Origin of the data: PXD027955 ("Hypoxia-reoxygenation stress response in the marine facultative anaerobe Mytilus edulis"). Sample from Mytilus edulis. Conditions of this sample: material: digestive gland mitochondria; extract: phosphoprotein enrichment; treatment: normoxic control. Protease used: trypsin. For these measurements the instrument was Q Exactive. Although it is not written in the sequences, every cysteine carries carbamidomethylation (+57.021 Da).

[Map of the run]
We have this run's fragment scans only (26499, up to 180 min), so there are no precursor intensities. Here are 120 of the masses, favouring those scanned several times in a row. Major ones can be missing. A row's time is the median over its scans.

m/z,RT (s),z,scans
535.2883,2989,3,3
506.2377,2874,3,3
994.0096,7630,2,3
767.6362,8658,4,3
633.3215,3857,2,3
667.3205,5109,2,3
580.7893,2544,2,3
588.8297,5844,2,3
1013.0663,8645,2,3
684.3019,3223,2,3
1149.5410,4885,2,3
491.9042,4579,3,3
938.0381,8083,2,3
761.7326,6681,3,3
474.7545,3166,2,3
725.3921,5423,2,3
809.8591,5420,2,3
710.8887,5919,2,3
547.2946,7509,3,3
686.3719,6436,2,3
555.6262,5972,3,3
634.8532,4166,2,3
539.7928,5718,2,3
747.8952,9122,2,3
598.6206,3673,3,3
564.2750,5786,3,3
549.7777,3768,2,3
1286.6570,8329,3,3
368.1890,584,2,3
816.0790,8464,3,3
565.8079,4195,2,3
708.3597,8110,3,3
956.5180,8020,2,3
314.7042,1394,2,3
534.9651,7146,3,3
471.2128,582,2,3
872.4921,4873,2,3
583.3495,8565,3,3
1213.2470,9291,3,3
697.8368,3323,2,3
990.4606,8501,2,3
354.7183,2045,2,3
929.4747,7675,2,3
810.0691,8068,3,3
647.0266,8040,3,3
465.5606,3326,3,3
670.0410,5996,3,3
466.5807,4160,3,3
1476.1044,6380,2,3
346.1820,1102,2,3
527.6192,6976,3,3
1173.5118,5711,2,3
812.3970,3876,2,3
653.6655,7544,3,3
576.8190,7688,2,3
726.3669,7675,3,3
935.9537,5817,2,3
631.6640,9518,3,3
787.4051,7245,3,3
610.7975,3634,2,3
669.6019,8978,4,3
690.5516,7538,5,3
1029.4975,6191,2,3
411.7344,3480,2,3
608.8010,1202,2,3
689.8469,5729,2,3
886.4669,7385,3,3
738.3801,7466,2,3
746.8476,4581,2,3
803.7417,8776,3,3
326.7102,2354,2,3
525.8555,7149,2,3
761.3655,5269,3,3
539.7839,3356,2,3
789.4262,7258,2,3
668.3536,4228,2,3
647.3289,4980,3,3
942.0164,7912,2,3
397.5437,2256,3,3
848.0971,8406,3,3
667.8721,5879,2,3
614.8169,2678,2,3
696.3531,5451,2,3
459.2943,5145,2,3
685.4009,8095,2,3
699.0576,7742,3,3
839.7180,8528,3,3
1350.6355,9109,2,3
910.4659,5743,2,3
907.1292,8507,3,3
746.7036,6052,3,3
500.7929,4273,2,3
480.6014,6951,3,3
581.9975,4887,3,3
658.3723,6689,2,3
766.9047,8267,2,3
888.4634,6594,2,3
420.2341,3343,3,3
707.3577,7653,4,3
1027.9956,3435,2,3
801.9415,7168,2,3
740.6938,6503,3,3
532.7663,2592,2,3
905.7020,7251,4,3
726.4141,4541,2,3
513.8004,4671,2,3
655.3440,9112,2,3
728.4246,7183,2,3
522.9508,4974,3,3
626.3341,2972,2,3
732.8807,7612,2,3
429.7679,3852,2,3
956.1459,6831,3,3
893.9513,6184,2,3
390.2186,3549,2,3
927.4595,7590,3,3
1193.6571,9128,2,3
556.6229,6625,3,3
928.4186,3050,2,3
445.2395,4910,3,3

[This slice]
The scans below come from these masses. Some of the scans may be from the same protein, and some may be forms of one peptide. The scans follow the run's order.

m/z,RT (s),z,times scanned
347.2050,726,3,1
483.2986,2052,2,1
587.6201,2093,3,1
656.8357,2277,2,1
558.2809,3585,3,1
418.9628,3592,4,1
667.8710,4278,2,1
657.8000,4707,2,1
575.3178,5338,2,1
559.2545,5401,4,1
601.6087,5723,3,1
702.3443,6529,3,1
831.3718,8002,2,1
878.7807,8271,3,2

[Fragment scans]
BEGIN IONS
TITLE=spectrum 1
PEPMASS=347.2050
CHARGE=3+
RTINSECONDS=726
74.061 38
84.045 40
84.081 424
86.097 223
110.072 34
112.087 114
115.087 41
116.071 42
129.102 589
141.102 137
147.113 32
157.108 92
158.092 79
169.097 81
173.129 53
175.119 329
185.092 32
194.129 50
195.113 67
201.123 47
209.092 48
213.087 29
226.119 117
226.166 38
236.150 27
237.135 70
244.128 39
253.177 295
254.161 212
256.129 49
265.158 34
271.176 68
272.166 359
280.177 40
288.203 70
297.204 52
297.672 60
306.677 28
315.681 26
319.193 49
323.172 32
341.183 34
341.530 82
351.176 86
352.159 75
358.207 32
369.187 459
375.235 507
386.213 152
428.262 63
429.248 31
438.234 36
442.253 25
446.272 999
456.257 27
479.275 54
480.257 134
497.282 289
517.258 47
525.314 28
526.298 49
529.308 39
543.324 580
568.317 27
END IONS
Top hit: RPDKPASLR
Certainty: 99%
Next best: none
Source protein: 1,4-alpha-glucan branching enzyme (MEDL_23370, A0A8S3RKR2)
Identified fragments:
84.081 Imm-K-17
86.097 Imm-L/I
112.087 Imm-R-17
141.102 internal PA-28
157.108 y1-18
158.092 y1-17
169.097 internal PA
173.129 internal SL-28
175.119 y1
185.092 internal PD-28
201.123 internal SL
213.087 internal PD
226.166 a2
236.150 b2-18
237.135 b2-17
244.128 internal DK
254.161 b2
256.129 internal PAS
271.176 y2-17
272.166 y5^2
288.203 y2
297.672 b5^2
341.183 internal PDK
341.530 precursor-17^3
351.176 b3-18
352.159 b3-17
358.207 y3-17
369.187 b3
375.235 y3
428.262 y4-18
429.248 y4-17
438.234 internal PDKP
442.253 y8^2
446.272 y4
479.275 b4-18
480.257 b4-17
497.282 b4
525.314 y5-18
526.298 y5-17
543.324 y5

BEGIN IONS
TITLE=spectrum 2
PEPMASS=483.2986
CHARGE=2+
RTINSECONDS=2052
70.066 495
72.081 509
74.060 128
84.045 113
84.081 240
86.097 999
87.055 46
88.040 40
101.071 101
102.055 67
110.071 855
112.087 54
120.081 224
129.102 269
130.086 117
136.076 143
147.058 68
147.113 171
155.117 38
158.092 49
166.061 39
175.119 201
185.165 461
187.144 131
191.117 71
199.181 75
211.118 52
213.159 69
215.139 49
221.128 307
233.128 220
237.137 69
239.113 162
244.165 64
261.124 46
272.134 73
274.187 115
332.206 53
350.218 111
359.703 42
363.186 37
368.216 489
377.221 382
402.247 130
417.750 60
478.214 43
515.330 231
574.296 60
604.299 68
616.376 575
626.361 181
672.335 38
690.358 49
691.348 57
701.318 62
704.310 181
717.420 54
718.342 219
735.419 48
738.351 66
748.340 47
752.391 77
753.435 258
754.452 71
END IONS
Top hit: LVHTLINR
Certainty: 99%
Next best: none
Source protein: 1,4-alpha-glucan branching enzyme (MEDL_23370, A0A8S3RKR2)
Identified fragments:
72.081 Imm-V
74.060 Imm-T
86.097 Imm-L/I
87.055 Imm-N
110.071 Imm-H
112.087 Imm-R-17
158.092 y1-17
175.119 y1
185.165 a2
187.144 internal TL-28
211.118 internal HT-28
213.159 b2
215.139 internal TL
239.113 internal HT
272.134 y2-17
332.206 b3-18
350.218 b3
368.216 y6-18^2
377.221 y6^2
402.247 y3
417.750 y7-18^2
515.330 y4
616.376 y5
735.419 y6-18
753.435 y6

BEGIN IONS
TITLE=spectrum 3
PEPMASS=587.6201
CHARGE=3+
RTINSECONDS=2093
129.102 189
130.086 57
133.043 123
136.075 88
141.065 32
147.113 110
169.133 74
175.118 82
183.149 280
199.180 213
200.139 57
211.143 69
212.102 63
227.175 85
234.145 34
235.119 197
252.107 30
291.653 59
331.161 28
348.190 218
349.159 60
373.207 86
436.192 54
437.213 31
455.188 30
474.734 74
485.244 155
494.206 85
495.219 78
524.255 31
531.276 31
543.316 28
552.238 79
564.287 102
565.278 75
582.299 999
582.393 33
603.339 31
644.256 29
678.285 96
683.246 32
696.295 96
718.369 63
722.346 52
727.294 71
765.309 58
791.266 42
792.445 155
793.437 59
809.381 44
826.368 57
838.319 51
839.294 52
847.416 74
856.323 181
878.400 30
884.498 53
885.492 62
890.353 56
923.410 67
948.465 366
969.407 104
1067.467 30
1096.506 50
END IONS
Top hit: IPPNQDGSCPIPHNSK
Certainty: 99%
Next best: none
Source protein: 1,4-alpha-glucan branching enzyme (MEDL_23370, A0A8S3RKR2)
Identified fragments:
129.102 y1-18
130.086 y1-17
133.043 Imm-C(cam)
147.113 y1
183.149 a2
211.143 b2
212.102 internal PN
234.145 y2
235.119 internal PH
252.107 internal HN
291.653 y5^2
331.161 y3-17
348.190 y3
349.159 internal PHN
436.192 internal PHNS
437.213 internal PPNQ
455.188 internal PNQD
485.244 y4
552.238 internal PPNQD
564.287 y5-18
565.278 y5-17
582.299 y5
722.346 b7
792.445 y7
809.381 b8
969.407 b9
1096.506 y10

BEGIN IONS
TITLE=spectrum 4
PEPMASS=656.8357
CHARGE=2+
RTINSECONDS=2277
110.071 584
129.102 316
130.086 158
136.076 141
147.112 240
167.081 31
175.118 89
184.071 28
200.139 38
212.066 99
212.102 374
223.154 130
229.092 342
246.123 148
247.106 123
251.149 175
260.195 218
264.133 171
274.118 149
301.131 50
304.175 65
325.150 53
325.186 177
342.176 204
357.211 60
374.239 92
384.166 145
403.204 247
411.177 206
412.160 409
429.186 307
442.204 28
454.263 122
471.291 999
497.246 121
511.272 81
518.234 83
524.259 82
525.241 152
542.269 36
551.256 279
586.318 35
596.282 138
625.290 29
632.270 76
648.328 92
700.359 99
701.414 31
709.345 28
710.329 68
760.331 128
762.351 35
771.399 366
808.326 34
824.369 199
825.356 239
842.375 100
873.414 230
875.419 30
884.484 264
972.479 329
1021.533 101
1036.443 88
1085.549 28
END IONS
Top hit: QYHLANDPNLK
Certainty: 99%
Next best: none
Source protein: 1,4-alpha-glucan branching enzyme (MEDL_23370, A0A8S3RKR2)
Identified fragments:
110.071 Imm-H
129.102 y1-18
130.086 y1-17
136.076 Imm-Y
147.112 y1
212.102 internal PN
223.154 internal HL-28
251.149 internal HL
260.195 y2
264.133 a2
274.118 b2-18
301.131 internal YH
325.186 internal PNL
357.211 y3-17
374.239 y3
411.177 b3-18
412.160 b3-17
429.186 b3
454.263 y4-17
471.291 y4
511.272 y9^2
518.234 b9-18^2
524.259 b4-18
525.241 b4-17
542.269 b4
586.318 y5
596.282 b5-17
700.359 y6
709.345 b6-18
710.329 b6-17
771.399 y7
824.369 b7-18
825.356 b7-17
842.375 b7
884.484 y8
1021.533 y9
1036.443 b9-17
Further peaks fit a co-eluting peptide: NNIVIQNDNNR, 2+, precursor 657.33. Ions: y1 175.118, b2 229.092, b3 342.176, y3 403.204, y5 632.270, y6 760.331, y7 873.414, y8 972.479

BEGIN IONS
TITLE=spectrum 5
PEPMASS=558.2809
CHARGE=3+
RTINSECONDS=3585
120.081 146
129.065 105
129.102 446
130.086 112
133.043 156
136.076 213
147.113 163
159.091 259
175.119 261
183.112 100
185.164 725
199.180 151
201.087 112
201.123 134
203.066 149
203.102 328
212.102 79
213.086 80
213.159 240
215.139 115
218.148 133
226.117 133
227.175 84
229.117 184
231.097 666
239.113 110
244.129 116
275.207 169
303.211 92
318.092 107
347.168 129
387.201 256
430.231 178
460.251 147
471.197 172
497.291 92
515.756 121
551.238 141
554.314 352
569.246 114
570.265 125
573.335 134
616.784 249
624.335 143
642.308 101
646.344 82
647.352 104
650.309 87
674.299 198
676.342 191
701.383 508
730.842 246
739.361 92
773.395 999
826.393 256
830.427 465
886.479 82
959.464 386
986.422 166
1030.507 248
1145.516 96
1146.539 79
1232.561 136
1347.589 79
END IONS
Top hit: LVLDSDAEEFGGHKR
Certainty: 99%
Next best: none
Source protein: 1,4-alpha-glucan branching enzyme (MEDL_23370, A0A8S3RKR2)
Identified fragments:
120.081 Imm-F
175.119 y1
185.164 a2
213.159 b2
303.211 y2
318.092 internal DSD
497.291 y4
515.756 y9^2
554.314 y5
616.784 y11^2
674.299 y12^2
701.383 y6
730.842 y13^2
830.427 y7
959.464 y8
1030.507 y9
1232.561 y11
1347.589 y12

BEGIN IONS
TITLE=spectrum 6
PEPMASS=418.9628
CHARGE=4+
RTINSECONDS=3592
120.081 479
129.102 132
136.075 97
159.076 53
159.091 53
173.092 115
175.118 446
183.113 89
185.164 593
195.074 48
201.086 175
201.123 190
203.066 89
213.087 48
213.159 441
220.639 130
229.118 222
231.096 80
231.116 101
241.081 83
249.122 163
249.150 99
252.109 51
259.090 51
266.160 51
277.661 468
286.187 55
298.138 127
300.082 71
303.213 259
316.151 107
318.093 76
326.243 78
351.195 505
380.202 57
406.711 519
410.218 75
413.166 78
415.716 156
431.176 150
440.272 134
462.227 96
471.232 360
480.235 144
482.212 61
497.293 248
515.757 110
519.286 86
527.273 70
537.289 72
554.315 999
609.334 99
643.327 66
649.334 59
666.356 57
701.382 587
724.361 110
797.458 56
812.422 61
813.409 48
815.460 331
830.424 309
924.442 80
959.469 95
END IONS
The same neutral mass as scan 5, in a different charge state and at about the same time. The peaks in common include that scan's y1, y2, y4, y5, y6, y7, y8 and y9^2.
Top hit: LVLDSDAEEFGGHKR
Certainty: 99%
Next best: none
Source protein: 1,4-alpha-glucan branching enzyme (MEDL_23370, A0A8S3RKR2)
Identified fragments:
120.081 Imm-F
173.092 internal AE-28
175.118 y1
185.164 a2
201.086 internal AE
201.123 internal LD-28
203.066 internal DS
213.159 b2
220.639 y3^2
229.118 internal LD
231.096 internal EE-28
241.081 internal EE-18
249.150 y4^2
252.109 internal GGH
259.090 internal EE
266.160 internal HK
277.661 y5^2
286.187 y2-17
298.138 internal LDS-18
300.082 internal DSD-18
303.213 y2
316.151 internal LDS
318.093 internal DSD
326.243 b3
351.195 y6^2
380.202 internal GGHK
406.711 y7-18^2
415.716 y7^2
431.176 internal LDSD
440.272 y3
471.232 y8-18^2
480.235 y8^2
497.293 y4
515.757 y9^2
537.289 y5-17
554.315 y5
643.327 b6
701.382 y6
830.424 y7
959.469 y8

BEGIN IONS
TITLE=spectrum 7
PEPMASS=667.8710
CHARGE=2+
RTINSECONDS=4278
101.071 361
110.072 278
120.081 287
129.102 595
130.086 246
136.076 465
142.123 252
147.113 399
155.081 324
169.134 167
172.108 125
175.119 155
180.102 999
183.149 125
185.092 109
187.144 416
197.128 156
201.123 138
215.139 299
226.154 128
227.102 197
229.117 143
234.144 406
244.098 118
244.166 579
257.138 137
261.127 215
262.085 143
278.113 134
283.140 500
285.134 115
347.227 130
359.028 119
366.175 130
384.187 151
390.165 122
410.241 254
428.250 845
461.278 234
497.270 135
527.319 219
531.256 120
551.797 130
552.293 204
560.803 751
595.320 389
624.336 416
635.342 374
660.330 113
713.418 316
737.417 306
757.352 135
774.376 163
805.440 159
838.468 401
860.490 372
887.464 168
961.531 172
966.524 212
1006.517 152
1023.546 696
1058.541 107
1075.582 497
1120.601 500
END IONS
Top hit: LTPGQTLYNISK
Certainty: 99%
Next best: none
Source protein: Udp (MEDL_37939, A0A8S3SUU6)
Identified fragments:
101.071 Imm-Q
129.102 y1-18
130.086 y1-17
136.076 Imm-Y
147.113 y1
187.144 a2
197.128 b2-18
215.139 b2
234.144 y2
283.140 internal PGQ
347.227 y3
384.187 internal TPGQ
497.270 b5
551.797 y10-18^2
552.293 y10-17^2
560.803 y10^2
624.336 y5
660.330 internal PGQTLY
737.417 y6
838.468 y7
966.524 y8
1006.517 y9-17
1023.546 y9
1120.601 y10
Further peaks fit a co-eluting peptide: IM[+15.9949]NTFSVVPSPK, 2+, precursor 668.35. Ions: y2 244.166, b2 261.127, y4 428.250, y5 527.319, y7 713.418, y8 860.490, y9 961.531, y10 1075.582

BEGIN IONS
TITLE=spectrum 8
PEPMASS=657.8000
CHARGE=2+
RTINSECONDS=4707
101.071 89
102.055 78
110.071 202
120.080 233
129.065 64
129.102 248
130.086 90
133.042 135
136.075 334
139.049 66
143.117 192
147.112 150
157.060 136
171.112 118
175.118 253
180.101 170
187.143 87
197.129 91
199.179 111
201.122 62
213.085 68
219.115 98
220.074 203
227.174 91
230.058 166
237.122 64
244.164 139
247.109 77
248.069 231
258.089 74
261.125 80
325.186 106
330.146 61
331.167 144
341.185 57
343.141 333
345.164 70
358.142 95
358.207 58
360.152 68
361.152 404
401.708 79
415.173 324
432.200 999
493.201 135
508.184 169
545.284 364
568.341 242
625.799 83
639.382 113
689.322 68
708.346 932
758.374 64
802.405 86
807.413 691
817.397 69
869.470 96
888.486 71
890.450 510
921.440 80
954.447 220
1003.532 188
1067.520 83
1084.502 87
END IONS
Top hit: CSLM[+15.9949]VYIPCR
Certainty: 90%
Next best: none
Source protein: 1,4-alpha-glucan branching enzyme (MEDL_23370, A0A8S3RKR2)
Identified fragments:
133.042 a1
136.075 Imm-Y
175.118 y1
201.122 internal SL
219.115 internal M[+15.9949]V-28
220.074 a2
230.058 b2-18
247.109 internal M[+15.9949]V
248.069 b2
258.089 internal PC
261.125 internal LM[+15.9949]
343.141 b3-18
361.152 b3
415.173 y3-17
432.200 y3
508.184 b4
545.284 y4
625.799 precursor-64^2
708.346 y5
807.413 y6
890.450 y7-64
954.447 y7
1003.532 y8-64

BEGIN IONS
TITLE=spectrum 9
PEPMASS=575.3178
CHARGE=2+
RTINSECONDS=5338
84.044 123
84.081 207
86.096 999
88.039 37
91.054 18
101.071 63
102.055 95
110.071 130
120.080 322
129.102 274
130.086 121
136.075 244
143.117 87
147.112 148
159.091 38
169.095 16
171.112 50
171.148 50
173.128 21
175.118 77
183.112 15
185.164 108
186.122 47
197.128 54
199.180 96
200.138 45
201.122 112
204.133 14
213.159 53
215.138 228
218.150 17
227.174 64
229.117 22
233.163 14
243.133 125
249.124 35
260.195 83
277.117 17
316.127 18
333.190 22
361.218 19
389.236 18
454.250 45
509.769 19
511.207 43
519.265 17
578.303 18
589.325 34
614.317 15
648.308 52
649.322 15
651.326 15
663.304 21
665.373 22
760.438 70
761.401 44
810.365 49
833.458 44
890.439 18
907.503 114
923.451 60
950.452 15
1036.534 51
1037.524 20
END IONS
Top hit: LEFGKWEIK
Certainty: 99%
Next best: none
Source protein: 1,4-alpha-glucan branching enzyme (MEDL_23370, A0A8S3RKR2)
Identified fragments:
84.044 Imm-E-18
84.081 Imm-K-17
86.096 Imm-L/I
102.055 Imm-E
120.080 Imm-F
129.102 y1-18
130.086 y1-17
147.112 y1
159.091 Imm-W
186.122 internal GK
215.138 a2
243.133 b2
249.124 internal EF-28
260.195 y2
277.117 internal EF
316.127 internal WE
333.190 internal FGK
389.236 y3
454.250 y7^2
509.769 y8-18^2
519.265 internal FGKW
760.438 y6
761.401 b6
890.439 b7
907.503 y7
1036.534 y8

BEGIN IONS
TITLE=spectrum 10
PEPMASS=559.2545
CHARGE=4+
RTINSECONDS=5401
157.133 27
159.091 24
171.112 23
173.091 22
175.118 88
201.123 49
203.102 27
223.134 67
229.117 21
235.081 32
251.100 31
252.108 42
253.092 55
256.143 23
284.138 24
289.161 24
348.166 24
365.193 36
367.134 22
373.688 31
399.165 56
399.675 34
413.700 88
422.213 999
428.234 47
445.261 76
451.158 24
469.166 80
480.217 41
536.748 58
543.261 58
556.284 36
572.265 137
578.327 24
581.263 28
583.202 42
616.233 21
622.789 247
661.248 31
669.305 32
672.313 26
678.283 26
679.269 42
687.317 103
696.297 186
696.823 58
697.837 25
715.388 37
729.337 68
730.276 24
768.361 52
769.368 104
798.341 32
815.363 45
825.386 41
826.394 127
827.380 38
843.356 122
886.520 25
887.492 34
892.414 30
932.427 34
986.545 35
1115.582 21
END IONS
Top hit: LNHDTDFFTANDPWDNRR
Certainty: 99%
Next best: none
Source protein: 1,4-alpha-glucan branching enzyme (MEDL_23370, A0A8S3RKR2)
Identified fragments:
159.091 Imm-W
173.091 internal TA
175.118 y1
223.134 y3^2
252.108 internal NH
253.092 internal HD
256.143 internal PW-28
284.138 internal PW
348.166 b3-17
365.193 b3
367.134 internal NHD
373.688 y5^2
399.165 internal DPW
413.700 y6-17^2
422.213 y6^2
428.234 y3-17
445.261 y3
469.166 internal HDTD
480.217 b4
536.748 y8^2
543.261 y4-17
572.265 y9^2
581.263 b5
622.789 y10^2
669.305 internal PWDNR
678.283 b6-18
679.269 b6-17
687.317 y11-18^2
696.297 b6
729.337 y5-17
815.363 a7
826.394 y6-17
843.356 b7

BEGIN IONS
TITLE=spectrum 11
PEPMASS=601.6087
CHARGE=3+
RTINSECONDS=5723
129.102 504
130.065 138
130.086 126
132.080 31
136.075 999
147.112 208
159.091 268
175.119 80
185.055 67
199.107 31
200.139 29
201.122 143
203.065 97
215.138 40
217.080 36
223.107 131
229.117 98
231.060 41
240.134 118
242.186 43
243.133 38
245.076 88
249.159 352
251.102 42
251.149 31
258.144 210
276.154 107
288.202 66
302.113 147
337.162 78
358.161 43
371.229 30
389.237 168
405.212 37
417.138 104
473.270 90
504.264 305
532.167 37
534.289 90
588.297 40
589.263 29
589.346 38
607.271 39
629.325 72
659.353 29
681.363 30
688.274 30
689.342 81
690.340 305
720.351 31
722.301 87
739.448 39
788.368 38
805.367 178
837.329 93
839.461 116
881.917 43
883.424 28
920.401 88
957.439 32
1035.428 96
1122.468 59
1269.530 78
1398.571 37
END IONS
Top hit: YLKEFSDDDWDLEK
Certainty: 99%
Next best: none
Source protein: 1,4-alpha-glucan branching enzyme (MEDL_23370, A0A8S3RKR2)
Identified fragments:
129.102 y1-18
130.086 y1-17
136.075 Imm-Y
147.112 y1
159.091 Imm-W
185.055 internal SD-18
201.122 internal DL-28
203.065 internal SD
215.138 internal LE-28
229.117 internal DL
231.060 internal DD
242.186 internal LK
243.133 internal LE
249.159 a2
258.144 y2-18
276.154 y2
302.113 internal DW
337.162 y5-17^2
358.161 internal DLE
371.229 y3-18
389.237 y3
405.212 internal KEF
417.138 internal DDW
504.264 y4
532.167 internal DDDW
534.289 b4
681.363 b5
690.340 y5
805.367 y6
883.424 b7
920.401 y7
1035.428 y8
1122.468 y9
1269.530 y10
1398.571 y11

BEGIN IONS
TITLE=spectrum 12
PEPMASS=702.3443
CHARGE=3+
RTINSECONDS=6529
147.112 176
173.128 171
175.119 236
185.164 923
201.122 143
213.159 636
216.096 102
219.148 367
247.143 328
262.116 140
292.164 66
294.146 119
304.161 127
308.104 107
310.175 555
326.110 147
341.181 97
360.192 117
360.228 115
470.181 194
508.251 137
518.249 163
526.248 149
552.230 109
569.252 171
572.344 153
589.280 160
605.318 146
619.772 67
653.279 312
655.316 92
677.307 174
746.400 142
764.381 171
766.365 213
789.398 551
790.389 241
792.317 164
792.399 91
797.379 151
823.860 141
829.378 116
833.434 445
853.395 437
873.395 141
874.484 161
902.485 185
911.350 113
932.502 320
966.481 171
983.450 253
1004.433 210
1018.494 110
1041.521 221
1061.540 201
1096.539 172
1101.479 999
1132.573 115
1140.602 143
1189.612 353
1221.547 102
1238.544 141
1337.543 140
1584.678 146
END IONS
Top hit: LVFVFNFHPNNSYTDYK
Certainty: 99%
Next best: none
Source protein: 1,4-alpha-glucan branching enzyme (MEDL_23370, A0A8S3RKR2)
Identified fragments:
147.112 y1
185.164 a2
213.159 b2
292.164 y2-18
310.175 y2
360.228 b3
508.251 internal FVFN
526.248 y4
619.772 y10^2
790.389 b13^2
823.860 y13^2
873.395 y14^2
1004.433 y8
1101.479 y9
1238.544 y10

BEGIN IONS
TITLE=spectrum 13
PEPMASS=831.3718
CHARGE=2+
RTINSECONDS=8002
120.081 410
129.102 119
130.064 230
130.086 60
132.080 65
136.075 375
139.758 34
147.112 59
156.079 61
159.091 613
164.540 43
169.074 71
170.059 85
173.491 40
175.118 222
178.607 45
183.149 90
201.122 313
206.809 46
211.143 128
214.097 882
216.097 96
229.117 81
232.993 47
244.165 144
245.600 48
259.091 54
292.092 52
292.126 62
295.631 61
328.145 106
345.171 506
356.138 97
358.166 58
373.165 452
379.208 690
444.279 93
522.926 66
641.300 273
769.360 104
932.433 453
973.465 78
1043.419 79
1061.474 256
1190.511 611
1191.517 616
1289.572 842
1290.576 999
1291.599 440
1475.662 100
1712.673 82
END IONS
Top hit: WWVEEYQFDGFR
Certainty: 99%
Next best: none
Source protein: 1,4-alpha-glucan branching enzyme (MEDL_23370, A0A8S3RKR2)
Identified fragments:
120.081 Imm-F
136.075 Imm-Y
159.091 Imm-W
175.118 y1
201.122 internal VE-28
229.117 internal VE
259.091 internal EE
292.126 internal YQ
345.171 a2
373.165 b2
379.208 y3
641.300 y5
769.360 y6
932.433 y7
1061.474 y8
1190.511 y9
1191.517 y9 isotope
1289.572 y10
1290.576 y10 isotope
1475.662 y11

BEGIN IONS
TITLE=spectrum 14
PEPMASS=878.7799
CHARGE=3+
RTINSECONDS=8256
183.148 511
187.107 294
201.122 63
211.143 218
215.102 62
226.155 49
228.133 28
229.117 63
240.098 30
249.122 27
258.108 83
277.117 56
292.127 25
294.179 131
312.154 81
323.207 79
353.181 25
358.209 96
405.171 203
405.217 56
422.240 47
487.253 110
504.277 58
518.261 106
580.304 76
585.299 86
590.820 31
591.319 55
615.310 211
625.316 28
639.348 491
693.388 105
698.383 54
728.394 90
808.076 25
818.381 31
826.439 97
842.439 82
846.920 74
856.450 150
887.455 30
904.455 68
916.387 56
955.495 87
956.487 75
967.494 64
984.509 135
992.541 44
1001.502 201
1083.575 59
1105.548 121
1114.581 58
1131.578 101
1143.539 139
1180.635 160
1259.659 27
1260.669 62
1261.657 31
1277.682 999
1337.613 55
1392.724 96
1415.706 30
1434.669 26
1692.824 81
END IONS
Top hit: DVPIFEQINWDPPKEQLYQFK
Certainty: 99%
Next best: none
Source protein: 1,4-alpha-glucan branching enzyme (MEDL_23370, A0A8S3RKR2)
Identified fragments:
183.148 internal PI-28
187.107 a2
211.143 internal PI
215.102 b2
226.155 internal PK
228.133 internal IN
240.098 internal EQ-18
249.122 internal FE-28
258.108 internal EQ
277.117 internal FE
292.127 internal YQ
294.179 y2
312.154 b3
323.207 internal PPK
358.209 internal PIF
405.217 y3-17
422.240 y3
487.253 internal PIFE
518.261 internal IFEQ
580.304 internal PPKEQ
585.299 y4
590.820 y9^2
615.310 internal PIFEQ
639.348 y10^2
693.388 internal PPKEQL
698.383 y5
728.394 internal PIFEQI
826.439 y6
846.920 y13^2
955.495 y7
967.494 y15^2
1083.575 y8
1105.548 y17^2
1180.635 y9
1259.659 y10-18
1260.669 y10-17
1277.682 y10
1392.724 y11
1692.824 y13

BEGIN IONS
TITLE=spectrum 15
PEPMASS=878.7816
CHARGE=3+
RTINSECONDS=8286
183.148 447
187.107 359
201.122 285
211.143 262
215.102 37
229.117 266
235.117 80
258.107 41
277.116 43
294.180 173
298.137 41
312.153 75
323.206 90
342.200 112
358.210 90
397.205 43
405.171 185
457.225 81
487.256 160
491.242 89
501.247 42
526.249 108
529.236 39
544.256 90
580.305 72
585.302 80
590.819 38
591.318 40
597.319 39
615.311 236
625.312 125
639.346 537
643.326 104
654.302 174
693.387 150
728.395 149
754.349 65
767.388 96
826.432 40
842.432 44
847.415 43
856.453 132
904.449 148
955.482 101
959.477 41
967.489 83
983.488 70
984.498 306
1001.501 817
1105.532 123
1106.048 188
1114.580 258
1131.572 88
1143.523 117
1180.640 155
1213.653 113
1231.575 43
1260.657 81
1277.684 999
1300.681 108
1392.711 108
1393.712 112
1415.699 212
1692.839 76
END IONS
Same precursor as scan 14. Recurring here: that scan's y9, y9^2, y10, y10^2, y11, y13, y15^2 and y17^2.
Top hit: DVPIFEQINWDPPKEQLYQFK
Certainty: 99%
Next best: none
Source protein: 1,4-alpha-glucan branching enzyme (MEDL_23370, A0A8S3RKR2)
Identified fragments:
187.107 a2
215.102 b2
294.180 y2
312.153 b3
323.206 internal PPK
358.210 internal PIF
487.256 internal PIFE
529.236 internal INWD
580.305 internal PPKEQ
585.302 y4
590.819 y9^2
591.318 y9^2 isotope
615.311 internal PIFEQ
639.346 y10^2
693.387 internal PPKEQL
728.395 internal PIFEQI
826.432 y6
955.482 y7
967.489 y15^2
1105.532 y17^2
1180.640 y9
1260.657 y10-17
1277.684 y10
1392.711 y11
1393.712 y11 isotope
1692.839 y13
Further peaks fit a co-eluting peptide: DLLDSVLPHLYNETK, 2+, precursor 878.96. Ions: b2 229.117, b3 342.200, b4 457.225, y4 491.242, b5 544.256, b6 643.326, y5 654.302, y6 767.388, y7 904.449, y8 1001.501, y9 1114.580, y10 1213.653, y11 1300.681

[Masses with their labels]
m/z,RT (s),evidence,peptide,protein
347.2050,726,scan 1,RPDKPASLR,"1,4-alpha-glucan branching enzyme (A0A8S3RKR2)"
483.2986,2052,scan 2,LVHTLINR,"1,4-alpha-glucan branching enzyme (A0A8S3RKR2)"
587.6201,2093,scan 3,IPPNQDGSCPIPHNSK,"1,4-alpha-glucan branching enzyme (A0A8S3RKR2)"
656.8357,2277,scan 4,QYHLANDPNLK,"1,4-alpha-glucan branching enzyme (A0A8S3RKR2)"
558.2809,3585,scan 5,LVLDSDAEEFGGHKR,"1,4-alpha-glucan branching enzyme (A0A8S3RKR2)"
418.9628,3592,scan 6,LVLDSDAEEFGGHKR,"1,4-alpha-glucan branching enzyme (A0A8S3RKR2)"
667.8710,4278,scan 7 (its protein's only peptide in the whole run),LTPGQTLYNISK,Udp (A0A8S3SUU6) (rests on one peptide)
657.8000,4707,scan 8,CSLM[+15.9949]VYIPCR,"1,4-alpha-glucan branching enzyme (A0A8S3RKR2)"
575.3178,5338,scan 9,LEFGKWEIK,"1,4-alpha-glucan branching enzyme (A0A8S3RKR2)"
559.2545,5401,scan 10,LNHDTDFFTANDPWDNRR,"1,4-alpha-glucan branching enzyme (A0A8S3RKR2)"
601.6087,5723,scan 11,YLKEFSDDDWDLEK,"1,4-alpha-glucan branching enzyme (A0A8S3RKR2)"
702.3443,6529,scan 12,LVFVFNFHPNNSYTDYK,"1,4-alpha-glucan branching enzyme (A0A8S3RKR2)"
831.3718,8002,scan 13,WWVEEYQFDGFR,"1,4-alpha-glucan branching enzyme (A0A8S3RKR2)"
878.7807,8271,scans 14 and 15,DVPIFEQINWDPPKEQLYQFK,"1,4-alpha-glucan branching enzyme (A0A8S3RKR2)"

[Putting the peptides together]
- Scans 1, 2, 3, 4, 5, 6, 8, 9, 10, 11, 12, 13, 14 and 15: 12 peptides of 1,4-alpha-glucan branching enzyme (MEDL_23370, A0A8S3RKR2). These scans cover residues 102-126, 154-174, 177-185, 332-343, 434-455, 554-564, 610-626 and 637-679 of its 688 residues.